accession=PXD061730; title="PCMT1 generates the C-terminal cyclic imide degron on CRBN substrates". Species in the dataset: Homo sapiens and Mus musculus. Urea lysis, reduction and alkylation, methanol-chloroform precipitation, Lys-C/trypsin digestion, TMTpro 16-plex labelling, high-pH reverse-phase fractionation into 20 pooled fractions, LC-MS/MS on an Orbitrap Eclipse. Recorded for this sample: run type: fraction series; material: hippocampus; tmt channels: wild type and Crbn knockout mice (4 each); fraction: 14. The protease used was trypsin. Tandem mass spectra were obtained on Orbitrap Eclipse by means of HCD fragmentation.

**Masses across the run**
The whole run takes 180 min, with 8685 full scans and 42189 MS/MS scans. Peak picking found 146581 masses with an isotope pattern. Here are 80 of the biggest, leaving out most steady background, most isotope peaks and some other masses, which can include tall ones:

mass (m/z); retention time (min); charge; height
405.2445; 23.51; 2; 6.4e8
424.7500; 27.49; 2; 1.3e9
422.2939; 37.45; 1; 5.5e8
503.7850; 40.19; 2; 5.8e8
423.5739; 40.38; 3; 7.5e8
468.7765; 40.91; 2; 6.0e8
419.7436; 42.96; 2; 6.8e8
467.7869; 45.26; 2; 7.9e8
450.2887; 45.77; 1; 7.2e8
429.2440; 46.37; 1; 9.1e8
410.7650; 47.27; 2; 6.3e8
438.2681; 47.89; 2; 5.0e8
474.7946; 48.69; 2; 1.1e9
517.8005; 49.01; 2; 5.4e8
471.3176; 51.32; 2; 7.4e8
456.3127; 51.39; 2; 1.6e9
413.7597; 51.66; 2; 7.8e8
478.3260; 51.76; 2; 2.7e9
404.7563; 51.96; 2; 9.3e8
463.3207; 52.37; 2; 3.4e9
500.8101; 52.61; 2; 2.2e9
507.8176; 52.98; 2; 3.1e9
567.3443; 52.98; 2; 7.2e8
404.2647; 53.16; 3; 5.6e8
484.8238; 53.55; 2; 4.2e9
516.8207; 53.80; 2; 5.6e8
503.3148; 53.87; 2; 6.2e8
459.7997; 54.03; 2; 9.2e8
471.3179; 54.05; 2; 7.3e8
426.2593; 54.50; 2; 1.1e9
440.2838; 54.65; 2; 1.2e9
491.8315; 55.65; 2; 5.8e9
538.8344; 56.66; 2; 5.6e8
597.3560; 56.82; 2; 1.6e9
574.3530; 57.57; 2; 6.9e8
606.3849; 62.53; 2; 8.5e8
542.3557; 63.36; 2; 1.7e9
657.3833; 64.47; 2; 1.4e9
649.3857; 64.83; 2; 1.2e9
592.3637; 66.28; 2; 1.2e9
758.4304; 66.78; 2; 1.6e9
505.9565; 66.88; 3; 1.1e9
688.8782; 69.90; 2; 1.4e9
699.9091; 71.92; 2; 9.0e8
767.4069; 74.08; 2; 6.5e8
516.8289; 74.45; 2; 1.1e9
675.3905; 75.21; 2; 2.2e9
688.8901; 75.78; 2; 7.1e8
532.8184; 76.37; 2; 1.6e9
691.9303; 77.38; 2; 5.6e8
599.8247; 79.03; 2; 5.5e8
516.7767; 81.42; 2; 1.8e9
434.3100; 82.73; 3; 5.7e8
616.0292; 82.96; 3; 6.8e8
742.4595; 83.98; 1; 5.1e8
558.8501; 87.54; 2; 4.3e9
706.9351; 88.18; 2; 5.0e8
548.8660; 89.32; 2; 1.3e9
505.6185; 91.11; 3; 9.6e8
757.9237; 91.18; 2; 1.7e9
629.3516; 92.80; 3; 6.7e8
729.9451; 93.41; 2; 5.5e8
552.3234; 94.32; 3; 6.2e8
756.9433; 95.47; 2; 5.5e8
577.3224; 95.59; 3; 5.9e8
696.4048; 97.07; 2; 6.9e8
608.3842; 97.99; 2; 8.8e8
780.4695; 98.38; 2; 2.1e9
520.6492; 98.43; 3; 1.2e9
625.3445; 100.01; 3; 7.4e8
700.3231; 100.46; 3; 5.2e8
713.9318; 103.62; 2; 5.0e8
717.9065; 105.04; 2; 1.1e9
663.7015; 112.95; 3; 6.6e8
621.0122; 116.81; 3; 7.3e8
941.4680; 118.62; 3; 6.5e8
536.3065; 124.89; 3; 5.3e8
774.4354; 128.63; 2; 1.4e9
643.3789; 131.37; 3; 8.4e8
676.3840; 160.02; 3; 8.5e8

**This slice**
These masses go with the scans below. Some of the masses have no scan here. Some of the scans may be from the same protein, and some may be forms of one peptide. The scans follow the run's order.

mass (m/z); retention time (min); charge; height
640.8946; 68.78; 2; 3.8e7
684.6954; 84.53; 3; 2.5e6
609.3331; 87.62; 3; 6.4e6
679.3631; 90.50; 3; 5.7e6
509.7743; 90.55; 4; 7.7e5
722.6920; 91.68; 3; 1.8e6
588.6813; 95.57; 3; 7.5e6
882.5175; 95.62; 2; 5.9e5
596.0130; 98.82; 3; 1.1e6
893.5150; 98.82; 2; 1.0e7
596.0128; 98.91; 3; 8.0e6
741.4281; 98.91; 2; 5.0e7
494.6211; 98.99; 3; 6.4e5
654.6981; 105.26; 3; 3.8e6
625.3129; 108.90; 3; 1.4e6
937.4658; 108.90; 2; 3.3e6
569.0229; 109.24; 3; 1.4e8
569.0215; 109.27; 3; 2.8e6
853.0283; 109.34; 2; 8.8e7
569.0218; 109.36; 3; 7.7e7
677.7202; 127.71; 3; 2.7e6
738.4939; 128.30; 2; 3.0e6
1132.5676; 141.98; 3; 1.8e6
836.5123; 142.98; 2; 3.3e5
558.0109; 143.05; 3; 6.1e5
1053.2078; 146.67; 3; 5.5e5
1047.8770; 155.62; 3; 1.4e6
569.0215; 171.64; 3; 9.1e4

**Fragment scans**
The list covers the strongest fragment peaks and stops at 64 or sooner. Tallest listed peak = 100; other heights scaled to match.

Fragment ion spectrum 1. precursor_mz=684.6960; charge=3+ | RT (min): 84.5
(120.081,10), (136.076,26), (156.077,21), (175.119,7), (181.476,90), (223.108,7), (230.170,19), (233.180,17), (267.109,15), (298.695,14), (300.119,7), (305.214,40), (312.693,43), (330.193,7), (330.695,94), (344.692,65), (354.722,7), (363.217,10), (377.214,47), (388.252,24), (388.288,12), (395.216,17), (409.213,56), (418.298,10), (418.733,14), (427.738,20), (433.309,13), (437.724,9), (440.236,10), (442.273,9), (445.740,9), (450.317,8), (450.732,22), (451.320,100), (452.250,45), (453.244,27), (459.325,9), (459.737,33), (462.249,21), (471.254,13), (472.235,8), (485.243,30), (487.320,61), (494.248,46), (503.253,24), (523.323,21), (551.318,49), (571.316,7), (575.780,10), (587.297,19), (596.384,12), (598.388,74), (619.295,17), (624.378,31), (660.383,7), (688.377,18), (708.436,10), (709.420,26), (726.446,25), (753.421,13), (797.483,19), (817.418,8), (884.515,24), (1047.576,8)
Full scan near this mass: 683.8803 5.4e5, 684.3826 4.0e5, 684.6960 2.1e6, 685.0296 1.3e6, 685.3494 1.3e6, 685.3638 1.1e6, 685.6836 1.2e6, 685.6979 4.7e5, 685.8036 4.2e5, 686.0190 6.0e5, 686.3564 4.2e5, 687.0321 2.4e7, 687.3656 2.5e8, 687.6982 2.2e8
Peptide matches:
1. [+304.2071]-M[+15.9949]VHETSYSAQFK[+304.2071] - very high, 99%
Ion assignments:
- y1, 451.320
- y2, 598.388
- y3, 726.446
- y4, 797.483
- y5, 884.515
- y6, 1047.576
- b1, 452.250
- b2, 551.318
- b3, 688.377
- b3²⁺, 344.692
- b4, 817.418
- b4²⁺, 409.213
- b5²⁺, 459.737
- b6²⁺, 503.253
- y1-H2O, 433.309
- y3-H2O, 708.436
- y3-NH3, 709.420
- b2-CH4SO, 487.320
- b3-CH4SO, 624.378
- b4-CH4SO, 753.421
- b5-H2O²⁺, 450.732
- b6-H2O²⁺, 494.248
- b7-H2O²⁺, 575.780
- b8-H2O²⁺, 619.295
- a2, 523.323
- a3, 660.383
- int. HE, 267.109
- imm(F), 120.081
- imm(Y), 136.076
- whole tag, 305.214

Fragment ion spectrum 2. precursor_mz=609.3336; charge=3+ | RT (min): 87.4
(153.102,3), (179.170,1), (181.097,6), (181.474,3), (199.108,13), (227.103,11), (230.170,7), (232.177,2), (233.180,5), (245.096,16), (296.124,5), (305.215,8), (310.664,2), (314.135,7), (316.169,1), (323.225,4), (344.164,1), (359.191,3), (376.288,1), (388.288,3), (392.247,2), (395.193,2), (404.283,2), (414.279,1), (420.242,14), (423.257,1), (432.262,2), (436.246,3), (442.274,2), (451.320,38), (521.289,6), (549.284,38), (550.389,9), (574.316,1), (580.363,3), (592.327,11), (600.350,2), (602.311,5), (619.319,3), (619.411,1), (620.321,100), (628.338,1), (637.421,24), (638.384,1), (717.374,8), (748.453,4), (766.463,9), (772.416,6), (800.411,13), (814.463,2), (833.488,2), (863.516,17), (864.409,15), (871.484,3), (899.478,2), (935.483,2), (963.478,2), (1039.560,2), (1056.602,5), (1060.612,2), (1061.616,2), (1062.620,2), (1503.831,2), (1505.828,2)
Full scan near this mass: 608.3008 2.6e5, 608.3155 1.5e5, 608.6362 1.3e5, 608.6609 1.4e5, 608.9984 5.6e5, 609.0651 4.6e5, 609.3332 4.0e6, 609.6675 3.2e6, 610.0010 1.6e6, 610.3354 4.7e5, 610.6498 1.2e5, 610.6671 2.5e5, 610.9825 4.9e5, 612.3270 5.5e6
Peptide matches:
1. [+304.2071]-N[+0.9840]EAPM[+15.9949]VPESVK[+304.2071] - very high, 99%
Ion assignments:
- y1, 451.320
- y2, 550.389
- y3, 637.421
- y4, 766.463
- y5, 863.516
- y5²⁺, 432.262
- b1, 420.242
- b2, 549.284
- b3, 620.321
- b4, 717.374
- b5, 864.409
- b6, 963.478
- y3-H2O, 619.411
- y4-H2O, 748.453
- y5-H2O²⁺, 423.257
- b3-H2O, 602.311
- b5-CH4SO, 800.411
- b6-CH4SO, 899.478
- a1, 392.247
- a2, 521.289
- a3, 592.327
- a6, 935.483
- int. PE-CO, 199.108
- int. PE, 227.103
- int. PM[+15.9949], 245.096
- int. PES-H2O, 296.124
- int. PES, 314.135
- int. PM[+15.9949]V, 344.164
- whole tag, 305.215

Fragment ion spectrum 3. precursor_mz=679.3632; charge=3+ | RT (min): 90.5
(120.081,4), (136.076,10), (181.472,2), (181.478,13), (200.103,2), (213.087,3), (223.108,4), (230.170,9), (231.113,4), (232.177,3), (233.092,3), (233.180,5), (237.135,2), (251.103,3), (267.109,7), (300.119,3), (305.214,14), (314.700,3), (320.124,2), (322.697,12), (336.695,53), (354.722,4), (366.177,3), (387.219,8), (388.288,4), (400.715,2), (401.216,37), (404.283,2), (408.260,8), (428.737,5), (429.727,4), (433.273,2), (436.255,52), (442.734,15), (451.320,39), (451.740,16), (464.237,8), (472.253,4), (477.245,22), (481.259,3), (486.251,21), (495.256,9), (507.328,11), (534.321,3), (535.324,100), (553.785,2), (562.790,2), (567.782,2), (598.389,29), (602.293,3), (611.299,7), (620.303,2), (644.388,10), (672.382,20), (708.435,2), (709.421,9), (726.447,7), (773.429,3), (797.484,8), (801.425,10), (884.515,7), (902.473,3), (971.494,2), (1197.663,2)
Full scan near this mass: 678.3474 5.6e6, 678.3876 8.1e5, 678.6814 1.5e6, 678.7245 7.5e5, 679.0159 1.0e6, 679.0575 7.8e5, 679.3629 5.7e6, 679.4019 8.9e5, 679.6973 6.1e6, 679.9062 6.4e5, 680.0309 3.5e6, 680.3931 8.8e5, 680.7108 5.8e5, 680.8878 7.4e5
Against scan 1, this peptide measures about 16.00 Da lighter. Recurring here: that scan's y1, y2, y3, y4 and y5. Moved by the same mass, divided by the ion's charge: scan 1's b1 to 436.255, b2 to 535.324, b3 to 672.382, b3²⁺ to 336.695, b4 to 801.425.
Peptide matches:
1. [+304.2071]-MVHETSYSAQFK[+304.2071] - very high, 99%
Ion assignments:
- y1, 451.320
- y2, 598.389
- y3, 726.447
- y4, 797.484
- y5, 884.515
- b1, 436.255
- b2, 535.324
- b3, 672.382
- b3²⁺, 336.695
- b4, 801.425
- b4²⁺, 401.216
- b5, 902.473
- b5²⁺, 451.740
- b6²⁺, 495.256
- b8²⁺, 620.303
- y3-H2O, 708.435
- y3-NH3, 709.421
- b5-H2O²⁺, 442.734
- b6-H2O, 971.494
- b6-H2O²⁺, 486.251
- b7-H2O²⁺, 567.782
- b8-H2O²⁺, 611.299
- a1, 408.260
- a2, 507.328
- a3, 644.388
- a4, 773.429
- int. AQ, 200.103
- int. SY-CO, 223.108
- int. SY-H2O, 233.092
- int. VH, 237.135
- int. SY, 251.103
- int. HE, 267.109
- int. VHE, 366.177
- imm(F), 120.081
- imm(Y), 136.076
- whole tag, 305.214

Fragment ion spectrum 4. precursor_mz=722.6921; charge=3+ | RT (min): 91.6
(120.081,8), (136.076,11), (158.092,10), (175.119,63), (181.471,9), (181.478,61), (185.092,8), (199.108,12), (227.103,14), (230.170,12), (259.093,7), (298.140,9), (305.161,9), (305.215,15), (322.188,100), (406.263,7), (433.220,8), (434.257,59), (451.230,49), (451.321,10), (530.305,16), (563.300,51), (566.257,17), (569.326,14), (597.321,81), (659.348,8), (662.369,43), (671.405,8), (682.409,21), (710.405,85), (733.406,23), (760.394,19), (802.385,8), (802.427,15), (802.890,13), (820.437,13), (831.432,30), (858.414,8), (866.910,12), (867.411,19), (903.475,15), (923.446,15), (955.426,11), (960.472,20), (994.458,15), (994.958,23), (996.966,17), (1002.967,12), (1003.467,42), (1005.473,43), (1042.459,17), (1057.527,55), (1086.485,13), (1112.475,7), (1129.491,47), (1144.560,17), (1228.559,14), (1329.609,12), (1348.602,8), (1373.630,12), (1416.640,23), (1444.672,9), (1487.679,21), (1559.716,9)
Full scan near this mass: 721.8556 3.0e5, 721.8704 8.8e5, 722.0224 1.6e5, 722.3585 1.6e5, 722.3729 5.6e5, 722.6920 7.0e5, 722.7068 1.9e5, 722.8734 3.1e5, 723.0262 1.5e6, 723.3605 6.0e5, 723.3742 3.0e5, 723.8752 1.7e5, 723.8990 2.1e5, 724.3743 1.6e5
Peptide matches:
1. [+304.2071]-EEVASTVSSSYRN[+0.9840]EFR - very high, 99%
Ion assignments:
- y1, 175.119
- y2, 322.188
- y3, 451.230
- y4, 566.257
- y14²⁺, 802.385
- y15²⁺, 866.910
- b1, 434.257
- b2, 563.300
- b3, 662.369
- b4, 733.406
- b5, 820.437
- y1-NH3, 158.092
- y2-NH3, 305.161
- y3-H2O, 433.220
- y6-H2O, 867.411
- y7-NH3, 955.426
- y8-NH3, 1042.459
- y9-NH3, 1129.491
- y10-NH3, 1228.559
- y11-NH3, 1329.609
- y12-NH3, 1416.640
- y13-NH3, 1487.679
- b5-H2O, 802.427
- b6-H2O, 903.475
- a1, 406.263
- imm(F), 120.081
- imm(Y), 136.076
- whole tag, 305.215
- y14²⁺+i, 802.890

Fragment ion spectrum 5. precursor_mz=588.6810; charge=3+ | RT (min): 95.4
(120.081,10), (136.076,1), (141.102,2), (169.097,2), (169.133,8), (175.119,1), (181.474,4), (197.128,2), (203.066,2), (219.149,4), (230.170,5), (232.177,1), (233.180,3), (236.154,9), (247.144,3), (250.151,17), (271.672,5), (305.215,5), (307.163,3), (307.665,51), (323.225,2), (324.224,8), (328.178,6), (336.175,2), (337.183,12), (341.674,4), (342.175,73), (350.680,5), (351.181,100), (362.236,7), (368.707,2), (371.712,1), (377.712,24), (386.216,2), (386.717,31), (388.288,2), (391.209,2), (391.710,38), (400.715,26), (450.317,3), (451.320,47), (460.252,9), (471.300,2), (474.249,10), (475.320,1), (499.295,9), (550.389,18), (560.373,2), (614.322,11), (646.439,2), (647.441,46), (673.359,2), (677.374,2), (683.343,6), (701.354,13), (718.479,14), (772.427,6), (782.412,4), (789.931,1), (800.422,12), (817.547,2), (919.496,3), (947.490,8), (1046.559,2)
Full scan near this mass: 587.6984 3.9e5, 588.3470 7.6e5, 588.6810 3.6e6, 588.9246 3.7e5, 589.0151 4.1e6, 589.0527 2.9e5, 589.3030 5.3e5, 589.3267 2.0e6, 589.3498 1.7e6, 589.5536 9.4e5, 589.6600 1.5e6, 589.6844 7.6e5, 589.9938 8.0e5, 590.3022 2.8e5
Peptide matches:
1. [+304.2071]-GHDSVFVAPVK[+304.2071] - very high, 99%
Ion assignments:
- y1, 451.320
- y2, 550.389
- y3, 647.441
- y3²⁺, 324.224
- y4, 718.479
- y5, 817.547
- b1, 362.236
- b2, 499.295
- b2²⁺, 250.151
- b3, 614.322
- b3²⁺, 307.665
- b4, 701.354
- b4²⁺, 351.181
- b5, 800.422
- b5²⁺, 400.715
- b6, 947.490
- b6²⁺, 474.249
- b7, 1046.559
- b4-H2O, 683.343
- b4-H2O²⁺, 342.175
- b5-H2O, 782.412
- b5-H2O²⁺, 391.710
- a2, 471.300
- a4, 673.359
- a5, 772.427
- a6, 919.496
- int. AP-CO, 141.102
- int. AP, 169.097
- int. PV-CO, 169.133
- int. PV, 197.128
- int. DS, 203.066
- int. VF-CO, 219.149
- int. VF, 247.144
- imm(F), 120.081
- whole tag, 305.215

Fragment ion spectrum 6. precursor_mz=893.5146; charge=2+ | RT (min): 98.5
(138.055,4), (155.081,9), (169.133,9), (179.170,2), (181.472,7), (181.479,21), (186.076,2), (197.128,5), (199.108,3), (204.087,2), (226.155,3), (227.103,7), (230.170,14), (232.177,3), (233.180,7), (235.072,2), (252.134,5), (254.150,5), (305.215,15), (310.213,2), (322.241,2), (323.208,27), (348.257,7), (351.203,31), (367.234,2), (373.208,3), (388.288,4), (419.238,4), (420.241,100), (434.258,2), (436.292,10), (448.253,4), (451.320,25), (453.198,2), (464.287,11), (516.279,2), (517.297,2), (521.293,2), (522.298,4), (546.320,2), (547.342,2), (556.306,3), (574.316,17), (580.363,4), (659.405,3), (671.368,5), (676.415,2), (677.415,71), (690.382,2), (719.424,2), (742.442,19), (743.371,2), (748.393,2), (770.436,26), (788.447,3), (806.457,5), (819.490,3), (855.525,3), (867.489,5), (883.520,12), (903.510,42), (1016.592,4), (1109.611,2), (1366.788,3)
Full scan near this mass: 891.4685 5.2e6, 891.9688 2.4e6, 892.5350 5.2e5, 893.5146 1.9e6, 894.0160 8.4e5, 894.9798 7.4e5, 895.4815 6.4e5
Peptide matches:
1. [+304.2071]-DPGPVIPEPEK[+304.2071] - very high, 99%
Ion assignments:
- y1, 451.320
- y2, 580.363
- y3, 677.415
- y4, 806.457
- y5, 903.510
- y6, 1016.592
- y10, 1366.788
- b1, 420.241
- b2, 517.297
- b3, 574.316
- b4, 671.368
- b5, 770.436
- b6, 883.520
- b8, 1109.611
- y3-H2O, 659.405
- y4-H2O, 788.447
- b3-H2O, 556.306
- a3, 546.320
- a5, 742.442
- a6, 855.525
- int. PG, 155.081
- int. PV-CO, 169.133
- int. PV, 197.128
- int. PE-CO, 199.108
- int. PE, 227.103
- int. PGP, 252.134
- int. GPV, 254.150
- int. PVI, 310.213
- int. PGPV, 351.203
- int. GPVI, 367.234
- int. PEPE, 453.198
- int. PGPVI, 464.287
- whole tag, 305.215

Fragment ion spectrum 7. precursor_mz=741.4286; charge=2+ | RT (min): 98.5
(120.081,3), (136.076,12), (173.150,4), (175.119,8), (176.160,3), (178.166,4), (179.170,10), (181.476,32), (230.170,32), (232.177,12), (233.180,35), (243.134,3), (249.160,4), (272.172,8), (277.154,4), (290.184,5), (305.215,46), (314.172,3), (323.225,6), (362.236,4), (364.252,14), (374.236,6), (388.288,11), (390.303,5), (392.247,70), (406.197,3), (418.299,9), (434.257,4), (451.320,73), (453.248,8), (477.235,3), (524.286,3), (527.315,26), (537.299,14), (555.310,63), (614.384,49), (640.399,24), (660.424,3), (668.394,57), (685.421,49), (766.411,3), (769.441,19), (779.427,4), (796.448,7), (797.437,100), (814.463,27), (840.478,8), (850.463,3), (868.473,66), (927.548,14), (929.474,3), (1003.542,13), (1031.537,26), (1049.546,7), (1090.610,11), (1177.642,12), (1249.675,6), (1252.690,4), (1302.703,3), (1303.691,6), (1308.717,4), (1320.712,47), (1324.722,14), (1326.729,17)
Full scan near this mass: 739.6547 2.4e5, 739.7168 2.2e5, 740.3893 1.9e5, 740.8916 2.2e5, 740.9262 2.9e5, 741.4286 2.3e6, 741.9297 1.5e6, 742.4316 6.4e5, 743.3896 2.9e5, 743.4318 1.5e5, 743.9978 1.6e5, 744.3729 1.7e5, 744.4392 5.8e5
Peptide matches:
1. [+304.2071]-SYLEAYK[+304.2071] - very high, 99%
Ion assignments:
- y1, 451.320
- y2, 614.384
- y3, 685.421
- y4, 814.463
- y5, 927.548
- y6, 1090.610
- b1, 392.247
- b2, 555.310
- b3, 668.394
- b4, 797.437
- b5, 868.473
- b6, 1031.537
- y4-H2O, 796.448
- b2-H2O, 537.299
- b4-H2O, 779.427
- b5-H2O, 850.463
- a1, 364.252
- a2, 527.315
- a3, 640.399
- a4, 769.441
- a5, 840.478
- a6, 1003.542
- int. LE, 243.134
- int. YL-CO, 249.160
- int. YL, 277.154
- int. LEA, 314.172
- int. YLE, 406.197
- int. YLEA, 477.235
- imm(Y), 136.076
- whole tag, 305.215

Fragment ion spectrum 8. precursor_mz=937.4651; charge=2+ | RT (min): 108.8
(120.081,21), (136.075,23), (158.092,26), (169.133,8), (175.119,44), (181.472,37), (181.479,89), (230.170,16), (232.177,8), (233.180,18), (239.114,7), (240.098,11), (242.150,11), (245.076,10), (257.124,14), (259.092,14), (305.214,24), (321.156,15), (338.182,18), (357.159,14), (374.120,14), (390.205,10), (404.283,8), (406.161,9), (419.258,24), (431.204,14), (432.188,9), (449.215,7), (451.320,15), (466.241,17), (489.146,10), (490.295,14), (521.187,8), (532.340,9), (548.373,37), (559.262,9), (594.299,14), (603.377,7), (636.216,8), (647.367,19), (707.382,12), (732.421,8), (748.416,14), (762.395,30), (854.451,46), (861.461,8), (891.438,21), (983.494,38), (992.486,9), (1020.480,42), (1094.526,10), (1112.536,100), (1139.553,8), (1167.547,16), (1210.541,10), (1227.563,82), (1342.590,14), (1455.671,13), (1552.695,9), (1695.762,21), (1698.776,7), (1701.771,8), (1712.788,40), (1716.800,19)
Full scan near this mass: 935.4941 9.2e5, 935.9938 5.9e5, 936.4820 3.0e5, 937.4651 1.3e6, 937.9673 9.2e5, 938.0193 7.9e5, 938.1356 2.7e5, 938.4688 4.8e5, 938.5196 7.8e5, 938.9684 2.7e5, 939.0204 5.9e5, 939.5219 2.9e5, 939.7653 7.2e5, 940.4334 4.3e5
Peptide matches:
1. [+304.2071]-NLDDEEFLQQYR - very high, 99%
Ion assignments:
- y1, 175.119
- y2, 338.182
- y3, 466.241
- y4, 594.299
- y5, 707.382
- y6, 854.451
- y7, 983.494
- y8, 1112.536
- y9, 1227.563
- y10, 1342.590
- y11, 1455.671
- b1, 419.258
- b2, 532.340
- b3, 647.367
- b4, 762.395
- b5, 891.438
- b6, 1020.480
- b7, 1167.547
- y1-NH3, 158.092
- y2-NH3, 321.156
- y3-NH3, 449.215
- y8-H2O, 1094.526
- y9-NH3, 1210.541
- a6, 992.486
- a7, 1139.553
- int. LQ, 242.150
- int. DE, 245.076
- int. QQ, 257.124
- int. EE, 259.092
- int. DEE, 374.120
- int. EFL, 390.205
- int. EEF, 406.161
- int. DDEE, 489.146
- int. DEEF, 521.187
- imm(F), 120.081
- imm(Y), 136.075
- whole tag, 305.214

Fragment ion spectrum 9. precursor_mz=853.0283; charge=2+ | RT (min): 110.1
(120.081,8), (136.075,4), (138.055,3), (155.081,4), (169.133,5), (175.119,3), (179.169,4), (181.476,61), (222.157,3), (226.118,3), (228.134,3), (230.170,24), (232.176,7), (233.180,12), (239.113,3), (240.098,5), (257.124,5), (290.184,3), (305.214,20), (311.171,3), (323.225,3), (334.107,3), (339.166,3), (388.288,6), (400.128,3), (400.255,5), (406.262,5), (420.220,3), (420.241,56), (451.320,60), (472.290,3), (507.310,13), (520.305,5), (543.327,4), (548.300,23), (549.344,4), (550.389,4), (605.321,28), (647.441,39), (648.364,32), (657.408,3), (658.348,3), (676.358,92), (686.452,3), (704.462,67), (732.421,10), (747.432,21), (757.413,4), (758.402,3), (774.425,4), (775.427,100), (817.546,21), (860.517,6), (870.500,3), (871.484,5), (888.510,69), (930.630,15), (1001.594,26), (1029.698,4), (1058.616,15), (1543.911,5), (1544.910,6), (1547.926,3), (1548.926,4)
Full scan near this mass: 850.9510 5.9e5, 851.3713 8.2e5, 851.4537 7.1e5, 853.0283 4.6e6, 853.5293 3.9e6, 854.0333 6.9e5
Peptide matches:
1. [+304.2071]-DQGAVLLGPVK[+304.2071] - very high, 99%
Ion assignments:
- y1, 451.320
- y2, 550.389
- y3, 647.441
- y4, 704.462
- y5, 817.546
- y6, 930.630
- y7, 1029.698
- b1, 420.241
- b2, 548.300
- b3, 605.321
- b4, 676.358
- b5, 775.427
- b6, 888.510
- b7, 1001.594
- b8, 1058.616
- y4-H2O, 686.452
- b4-H2O, 658.348
- b5-H2O, 757.413
- b5-NH3, 758.402
- b6-H2O, 870.500
- b6-NH3, 871.484
- a2, 520.305
- a4, 648.364
- a5, 747.432
- a6, 860.517
- int. GP, 155.081
- int. GAV, 228.134
- int. QGA, 257.124
- whole tag, 305.214

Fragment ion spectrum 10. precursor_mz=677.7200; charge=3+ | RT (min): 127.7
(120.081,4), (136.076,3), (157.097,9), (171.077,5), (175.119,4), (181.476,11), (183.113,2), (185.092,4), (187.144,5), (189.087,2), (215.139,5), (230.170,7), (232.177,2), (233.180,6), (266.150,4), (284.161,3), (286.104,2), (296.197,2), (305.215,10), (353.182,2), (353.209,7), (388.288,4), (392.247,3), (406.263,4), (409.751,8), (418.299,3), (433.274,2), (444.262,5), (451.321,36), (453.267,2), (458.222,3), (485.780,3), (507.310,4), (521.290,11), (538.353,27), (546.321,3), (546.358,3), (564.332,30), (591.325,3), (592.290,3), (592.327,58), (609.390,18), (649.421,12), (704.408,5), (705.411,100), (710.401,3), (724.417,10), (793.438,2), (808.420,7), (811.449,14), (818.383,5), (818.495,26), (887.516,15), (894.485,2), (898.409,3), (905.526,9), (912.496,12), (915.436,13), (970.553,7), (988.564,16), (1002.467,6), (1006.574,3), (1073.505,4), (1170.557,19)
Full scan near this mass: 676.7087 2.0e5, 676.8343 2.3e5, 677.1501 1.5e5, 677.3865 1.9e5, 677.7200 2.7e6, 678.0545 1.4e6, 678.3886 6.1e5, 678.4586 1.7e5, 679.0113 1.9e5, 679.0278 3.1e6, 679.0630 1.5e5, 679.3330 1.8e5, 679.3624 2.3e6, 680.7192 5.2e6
Peptide matches:
1. [+304.2071]-SEALLSTLTSDASK[+304.2071] - very high, 99%
Ion assignments:
- y1, 451.321
- y2, 538.353
- y3, 609.390
- y4, 724.417
- y5, 811.449
- y6, 912.496
- b1, 392.247
- b2, 521.290
- b3, 592.327
- b4, 705.411
- b5, 818.495
- b6, 905.526
- b7, 1006.574
- y3-H2O²⁺, 296.197
- y5-H2O, 793.438
- y6-H2O, 894.485
- b6-H2O, 887.516
- b7-H2O, 988.564
- a3, 564.332
- int. ST-H2O, 171.077
- int. TL-CO, 187.144
- int. ST, 189.087
- int. TL, 215.139
- whole tag, 305.215

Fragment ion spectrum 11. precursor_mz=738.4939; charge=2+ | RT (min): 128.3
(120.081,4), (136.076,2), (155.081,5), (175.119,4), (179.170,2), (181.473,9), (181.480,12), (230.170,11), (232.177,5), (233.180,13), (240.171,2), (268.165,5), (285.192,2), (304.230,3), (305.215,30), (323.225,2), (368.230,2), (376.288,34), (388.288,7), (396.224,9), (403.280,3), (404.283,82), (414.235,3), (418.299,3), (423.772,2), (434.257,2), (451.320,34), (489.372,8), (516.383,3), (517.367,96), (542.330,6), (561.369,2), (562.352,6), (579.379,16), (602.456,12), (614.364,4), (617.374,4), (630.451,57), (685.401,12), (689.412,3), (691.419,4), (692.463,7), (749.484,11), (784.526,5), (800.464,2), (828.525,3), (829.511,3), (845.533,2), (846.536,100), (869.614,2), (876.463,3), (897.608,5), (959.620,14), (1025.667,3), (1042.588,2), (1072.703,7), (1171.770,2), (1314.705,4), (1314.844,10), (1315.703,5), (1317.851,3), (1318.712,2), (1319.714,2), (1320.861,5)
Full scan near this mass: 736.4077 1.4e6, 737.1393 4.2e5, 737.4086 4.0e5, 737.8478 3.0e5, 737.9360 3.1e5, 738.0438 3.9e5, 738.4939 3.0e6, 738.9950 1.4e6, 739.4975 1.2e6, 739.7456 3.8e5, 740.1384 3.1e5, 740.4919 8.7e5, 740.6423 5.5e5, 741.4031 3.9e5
Peptide matches:
1. [+304.2071]-VLLPGLQK[+304.2071] - very high, 99%
Ion assignments:
- y1, 451.320
- y2, 579.379
- y3, 692.463
- y4, 749.484
- y5, 846.536
- y5²⁺, 423.772
- y6, 959.620
- y7, 1072.703
- b1, 404.283
- b2, 517.367
- b3, 630.451
- b5, 784.526
- b6, 897.608
- b7, 1025.667
- y2-H2O, 561.369
- y2-NH3, 562.352
- y5-NH3, 829.511
- a1, 376.288
- a2, 489.372
- a3, 602.456
- a6, 869.614
- int. PG, 155.081
- int. LPG, 268.165
- int. PGLQ, 396.224
- whole tag, 305.215

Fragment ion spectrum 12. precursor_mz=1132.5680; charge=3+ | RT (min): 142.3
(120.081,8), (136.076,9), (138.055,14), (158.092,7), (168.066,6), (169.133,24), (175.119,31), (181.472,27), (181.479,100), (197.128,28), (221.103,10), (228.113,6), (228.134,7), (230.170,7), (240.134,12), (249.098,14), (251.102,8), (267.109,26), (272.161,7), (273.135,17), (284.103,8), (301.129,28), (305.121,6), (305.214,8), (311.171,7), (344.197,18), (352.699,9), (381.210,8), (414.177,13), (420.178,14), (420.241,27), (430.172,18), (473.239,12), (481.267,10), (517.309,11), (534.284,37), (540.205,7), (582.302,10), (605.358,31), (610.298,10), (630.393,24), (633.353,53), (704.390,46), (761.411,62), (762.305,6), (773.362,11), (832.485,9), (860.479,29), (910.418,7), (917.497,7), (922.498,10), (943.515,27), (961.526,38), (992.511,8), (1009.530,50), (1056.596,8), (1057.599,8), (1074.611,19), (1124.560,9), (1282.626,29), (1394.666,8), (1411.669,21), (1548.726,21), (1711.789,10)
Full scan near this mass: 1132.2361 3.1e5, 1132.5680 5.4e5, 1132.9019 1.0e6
Peptide matches:
1. [+304.2071]-DNVAGVTLPVFEHYHEGTDSYELTGLAR at M+1 - very high, 99%
Ion assignments:
- y1, 175.119
- y5, 517.309
- y6, 630.393
- y8, 922.498
- y9, 1009.530
- y10, 1124.560
- y12, 1282.626
- y13, 1411.669
- y14, 1548.726
- y15, 1711.789
- b1, 420.241
- b2, 534.284
- b3, 633.353
- b4, 704.390
- b5, 761.411
- b6, 860.479
- b7, 961.526
- b8, 1074.611
- b15²⁺, 992.511
- y1-NH3, 158.092
- b7-H2O, 943.515
- b8-H2O, 1056.596
- a3, 605.358
- a6, 832.485
- int. PV-CO, 169.133
- int. PV, 197.128
- int. VAG, 228.134
- int. EH-H2O, 249.098
- int. SY, 251.102
- int. EH, 267.109
- int. LTG, 272.161
- int. HY-CO, 273.135
- int. HY, 301.129
- int. PVF, 344.197
- int. FEH, 414.177
- int. EHY, 430.172
- int. PVFE, 473.239
- int. PVFEH, 610.298
- int. PVFEHY, 773.362
- imm(F), 120.081
- imm(Y), 136.076
- whole tag, 305.214
- b8-H2O+i, 1057.599

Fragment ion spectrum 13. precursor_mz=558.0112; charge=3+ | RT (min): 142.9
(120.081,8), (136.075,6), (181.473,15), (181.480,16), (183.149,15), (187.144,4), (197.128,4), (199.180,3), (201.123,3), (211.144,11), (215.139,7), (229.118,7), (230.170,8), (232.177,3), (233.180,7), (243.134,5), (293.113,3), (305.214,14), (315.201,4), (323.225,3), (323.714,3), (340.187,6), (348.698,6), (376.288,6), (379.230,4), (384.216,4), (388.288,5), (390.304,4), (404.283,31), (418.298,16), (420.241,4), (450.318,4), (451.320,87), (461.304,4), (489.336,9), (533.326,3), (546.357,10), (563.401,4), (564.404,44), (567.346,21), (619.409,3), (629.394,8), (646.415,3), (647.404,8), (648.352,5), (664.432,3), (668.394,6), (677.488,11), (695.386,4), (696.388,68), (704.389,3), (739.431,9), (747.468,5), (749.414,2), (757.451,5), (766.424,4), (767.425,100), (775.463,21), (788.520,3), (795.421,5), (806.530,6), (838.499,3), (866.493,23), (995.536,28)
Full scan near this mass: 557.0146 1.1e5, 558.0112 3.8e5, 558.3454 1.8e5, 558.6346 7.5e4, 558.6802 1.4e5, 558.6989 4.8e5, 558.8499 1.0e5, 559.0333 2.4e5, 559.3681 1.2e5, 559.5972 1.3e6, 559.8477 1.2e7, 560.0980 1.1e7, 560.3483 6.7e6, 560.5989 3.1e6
Peptide matches:
1. [+304.2071]-VYEAVELLK[+304.2071] - very high, 99%
Ion assignments:
- y1, 451.320
- y2, 564.404
- y3, 677.488
- y4, 806.530
- b1, 404.283
- b2, 567.346
- b3, 696.388
- b4, 767.425
- b5, 866.493
- b6, 995.536
- y4-H2O, 788.520
- b4-H2O, 749.414
- a1, 376.288
- a3, 668.394
- a4, 739.431
- a5, 838.499
- int. VE-CO, 201.123
- int. EL-CO, 215.139
- int. VE, 229.118
- int. EL, 243.134
- int. YE, 293.113
- imm(Y), 136.075
- whole tag, 305.214

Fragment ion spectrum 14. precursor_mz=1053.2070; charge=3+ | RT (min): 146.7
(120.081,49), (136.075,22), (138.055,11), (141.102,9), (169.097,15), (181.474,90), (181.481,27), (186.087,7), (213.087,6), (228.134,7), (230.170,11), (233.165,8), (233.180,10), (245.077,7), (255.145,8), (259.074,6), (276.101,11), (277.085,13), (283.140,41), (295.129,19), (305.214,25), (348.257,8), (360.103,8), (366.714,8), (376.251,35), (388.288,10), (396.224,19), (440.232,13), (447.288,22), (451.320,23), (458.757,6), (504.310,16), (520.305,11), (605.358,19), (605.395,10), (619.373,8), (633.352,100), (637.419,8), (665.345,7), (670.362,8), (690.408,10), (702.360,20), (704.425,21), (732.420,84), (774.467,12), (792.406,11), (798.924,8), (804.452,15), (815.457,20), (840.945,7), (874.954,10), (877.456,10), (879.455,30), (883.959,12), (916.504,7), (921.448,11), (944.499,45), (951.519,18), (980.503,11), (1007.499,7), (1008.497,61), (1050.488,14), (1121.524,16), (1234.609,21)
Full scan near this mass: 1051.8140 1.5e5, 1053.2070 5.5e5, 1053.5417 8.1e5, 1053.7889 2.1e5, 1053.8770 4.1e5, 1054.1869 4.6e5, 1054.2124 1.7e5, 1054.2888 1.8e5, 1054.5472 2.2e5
Peptide matches:
1. [+304.2071]-AAGEVM[+15.9949]EPANLLAEEK[+304.2071]DEDLLFE - high, 90%
Ion assignments:
- y2, 295.129
- b1, 376.251
- b2, 447.288
- b3, 504.310
- b4, 633.352
- b5, 732.420
- b6, 879.455
- b7, 1008.497
- b6-CH4SO, 815.457
- b7-CH4SO, 944.499
- a1, 348.257
- a4, 605.358
- a5, 704.425
- a7, 980.503
- int. PAN, 283.140
- int. DED, 360.103
- int. PANL, 396.224
- int. K[+304.2071]DED, 792.406
- imm(F), 120.081
- whole tag, 305.214
Another precursor seems to contribute: [+304.2071]-TNVANFPGHSGPITSIAFSENGYYLATAADDSSVK[+304.2071], charge 4, m/z 1053.28; its peaks: y1 451.320, b2 520.305, b3 619.373, y3 637.419, b4 690.408, b5 804.452, b6 951.519

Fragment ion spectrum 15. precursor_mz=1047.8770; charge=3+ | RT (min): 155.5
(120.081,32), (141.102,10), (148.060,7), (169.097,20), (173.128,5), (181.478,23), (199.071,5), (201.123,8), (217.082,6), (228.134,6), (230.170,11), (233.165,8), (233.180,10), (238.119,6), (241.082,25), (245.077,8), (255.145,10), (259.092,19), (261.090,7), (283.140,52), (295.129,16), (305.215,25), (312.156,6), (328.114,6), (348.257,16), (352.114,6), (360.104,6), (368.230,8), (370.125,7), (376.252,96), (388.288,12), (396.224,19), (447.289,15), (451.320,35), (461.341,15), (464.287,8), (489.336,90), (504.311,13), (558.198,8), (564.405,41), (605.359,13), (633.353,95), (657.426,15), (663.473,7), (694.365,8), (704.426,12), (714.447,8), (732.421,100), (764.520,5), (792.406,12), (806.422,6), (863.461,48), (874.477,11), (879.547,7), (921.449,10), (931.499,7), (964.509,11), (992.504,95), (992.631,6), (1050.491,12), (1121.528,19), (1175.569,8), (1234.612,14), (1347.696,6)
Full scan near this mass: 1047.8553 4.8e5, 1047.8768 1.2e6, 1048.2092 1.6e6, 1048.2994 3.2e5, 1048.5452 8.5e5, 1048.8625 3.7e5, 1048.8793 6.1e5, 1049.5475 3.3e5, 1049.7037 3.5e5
Relative to scan 14, this peptide measures about 15.99 Da lighter. Recurring here: that scan's b1, b2, b3, b4, b5 and y2. Shifted by that mass: scan 14's b6 to 863.461, b7 to 992.504.
Peptide matches:
1. [+304.2071]-AAGEVMEPANLLAEEK[+304.2071]DEDLLFE - high, 90%
Ion assignments:
- y1, 148.060
- y2, 295.129
- b1, 376.252
- b2, 447.289
- b3, 504.311
- b4, 633.353
- b5, 732.421
- b6, 863.461
- b7, 992.504
- a1, 348.257
- a4, 605.359
- a5, 704.426
- a7, 964.509
- int. PA-CO, 141.102
- int. PA, 169.097
- int. DE-CO, 217.082
- int. NL, 228.134
- int. EE-H2O, 241.082
- int. DE, 245.077
- int. EE, 259.092
- int. ME, 261.090
- int. PAN, 283.140
- int. DED, 360.104
- int. PANL, 396.224
- int. K[+304.2071]DED, 792.406
- int. EEK[+304.2071]D, 806.422
- imm(F), 120.081
- whole tag, 305.215

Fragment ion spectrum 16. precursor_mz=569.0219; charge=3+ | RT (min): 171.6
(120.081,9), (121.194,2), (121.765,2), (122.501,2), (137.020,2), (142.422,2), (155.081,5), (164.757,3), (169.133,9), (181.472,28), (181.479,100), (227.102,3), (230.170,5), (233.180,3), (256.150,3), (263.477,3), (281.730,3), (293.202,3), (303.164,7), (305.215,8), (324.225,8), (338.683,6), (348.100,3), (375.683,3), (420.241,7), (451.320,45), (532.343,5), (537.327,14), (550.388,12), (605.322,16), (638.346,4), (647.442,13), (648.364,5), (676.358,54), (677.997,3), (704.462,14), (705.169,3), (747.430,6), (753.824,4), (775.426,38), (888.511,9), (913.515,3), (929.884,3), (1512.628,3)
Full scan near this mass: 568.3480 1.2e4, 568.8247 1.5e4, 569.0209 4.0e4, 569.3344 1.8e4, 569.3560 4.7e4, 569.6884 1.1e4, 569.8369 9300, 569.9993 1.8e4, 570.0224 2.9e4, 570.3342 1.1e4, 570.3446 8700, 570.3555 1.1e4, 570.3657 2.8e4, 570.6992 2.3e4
The same neutral mass as scan 9, in a different charge state, but 62 min later. Shared peaks include that scan's b3, b4, b5, b6, y1, y2, y3 and y4.
Peptide matches:
1. [+304.2071]-DQGAVLLGPVK[+304.2071] - very high, 99%
Ion assignments:
- y1, 451.320
- y2, 550.388
- y3, 647.442
- y3²⁺, 324.225
- y4, 704.462
- b1, 420.241
- b3, 605.322
- b4, 676.358
- b5, 775.426
- b6, 888.511
- a4, 648.364
- a5, 747.430
- int. GP, 155.081
- whole tag, 305.215

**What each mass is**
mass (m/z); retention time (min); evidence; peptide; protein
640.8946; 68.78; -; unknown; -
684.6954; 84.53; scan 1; [+304.2071]-M[+15.9949]VHETSYSAQFK[+304.2071]; Map6
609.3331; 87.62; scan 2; [+304.2071]-N[+0.9840]EAPM[+15.9949]VPESVK[+304.2071]; Map6
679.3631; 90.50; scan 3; [+304.2071]-MVHETSYSAQFK[+304.2071]; Map6
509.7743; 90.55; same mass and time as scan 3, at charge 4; [+304.2071]-MVHETSYSAQFK[+304.2071]; Map6
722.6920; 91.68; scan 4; [+304.2071]-EEVASTVSSSYRN[+0.9840]EFR; Map6
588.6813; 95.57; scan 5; [+304.2071]-GHDSVFVAPVK[+304.2071]; Map6
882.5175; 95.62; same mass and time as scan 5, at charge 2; [+304.2071]-GHDSVFVAPVK[+304.2071]; Map6
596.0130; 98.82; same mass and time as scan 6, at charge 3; [+304.2071]-DPGPVIPEPEK[+304.2071]; Map6
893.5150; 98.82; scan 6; [+304.2071]-DPGPVIPEPEK[+304.2071]; Map6
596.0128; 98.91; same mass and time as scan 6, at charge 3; [+304.2071]-DPGPVIPEPEK[+304.2071]; Map6
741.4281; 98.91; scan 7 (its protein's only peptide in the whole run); [+304.2071]-SYLEAYK[+304.2071]; Etnk1 (rests on one peptide)
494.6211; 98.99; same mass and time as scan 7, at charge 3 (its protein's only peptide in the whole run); [+304.2071]-SYLEAYK[+304.2071]; Etnk1 (rests on one peptide)
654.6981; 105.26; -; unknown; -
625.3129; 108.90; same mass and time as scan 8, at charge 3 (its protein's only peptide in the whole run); [+304.2071]-NLDDEEFLQQYR; Pdcl (rests on one peptide)
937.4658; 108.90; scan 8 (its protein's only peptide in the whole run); [+304.2071]-NLDDEEFLQQYR; Pdcl (rests on one peptide)
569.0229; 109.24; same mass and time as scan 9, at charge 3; [+304.2071]-DQGAVLLGPVK[+304.2071]; Map6
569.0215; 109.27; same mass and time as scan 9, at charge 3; [+304.2071]-DQGAVLLGPVK[+304.2071]; Map6
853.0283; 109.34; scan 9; [+304.2071]-DQGAVLLGPVK[+304.2071]; Map6
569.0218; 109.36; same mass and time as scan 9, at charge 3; [+304.2071]-DQGAVLLGPVK[+304.2071]; Map6
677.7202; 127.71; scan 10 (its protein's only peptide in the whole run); [+304.2071]-SEALLSTLTSDASK[+304.2071]; Ing3 (rests on one peptide)
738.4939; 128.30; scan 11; [+304.2071]-VLLPGLQK[+304.2071]; Fh
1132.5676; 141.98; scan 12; [+304.2071]-DNVAGVTLPVFEHYHEGTDSYELTGLAR at M+1; Atp6v1d
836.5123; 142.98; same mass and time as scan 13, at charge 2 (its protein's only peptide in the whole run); [+304.2071]-VYEAVELLK[+304.2071]; Gemin5 (rests on one peptide)
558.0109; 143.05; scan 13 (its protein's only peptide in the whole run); [+304.2071]-VYEAVELLK[+304.2071]; Gemin5 (rests on one peptide)
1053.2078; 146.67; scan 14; [+304.2071]-AAGEVM[+15.9949]EPANLLAEEK[+304.2071]DEDLLFE; Atp6v1d
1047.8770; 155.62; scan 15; [+304.2071]-AAGEVMEPANLLAEEK[+304.2071]DEDLLFE; Atp6v1d
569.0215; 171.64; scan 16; [+304.2071]-DQGAVLLGPVK[+304.2071]; Map6

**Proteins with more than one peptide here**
- Scans 1, 2, 3, 4, 5, 6, 9 and 16: 6 peptides of Microtubule-associated protein 6 (Map6, Q7TSJ2). These scans cover residues 420-435, 459-470, 641-651, 718-728, 751-761 and 786-796 of its 906 residues.
- Scans 12, 14 and 15: 2 peptides of V-type proton ATPase subunit D (Atp6v1d, P57746). These scans cover residues 99-126 and 225-247 of its 247 residues.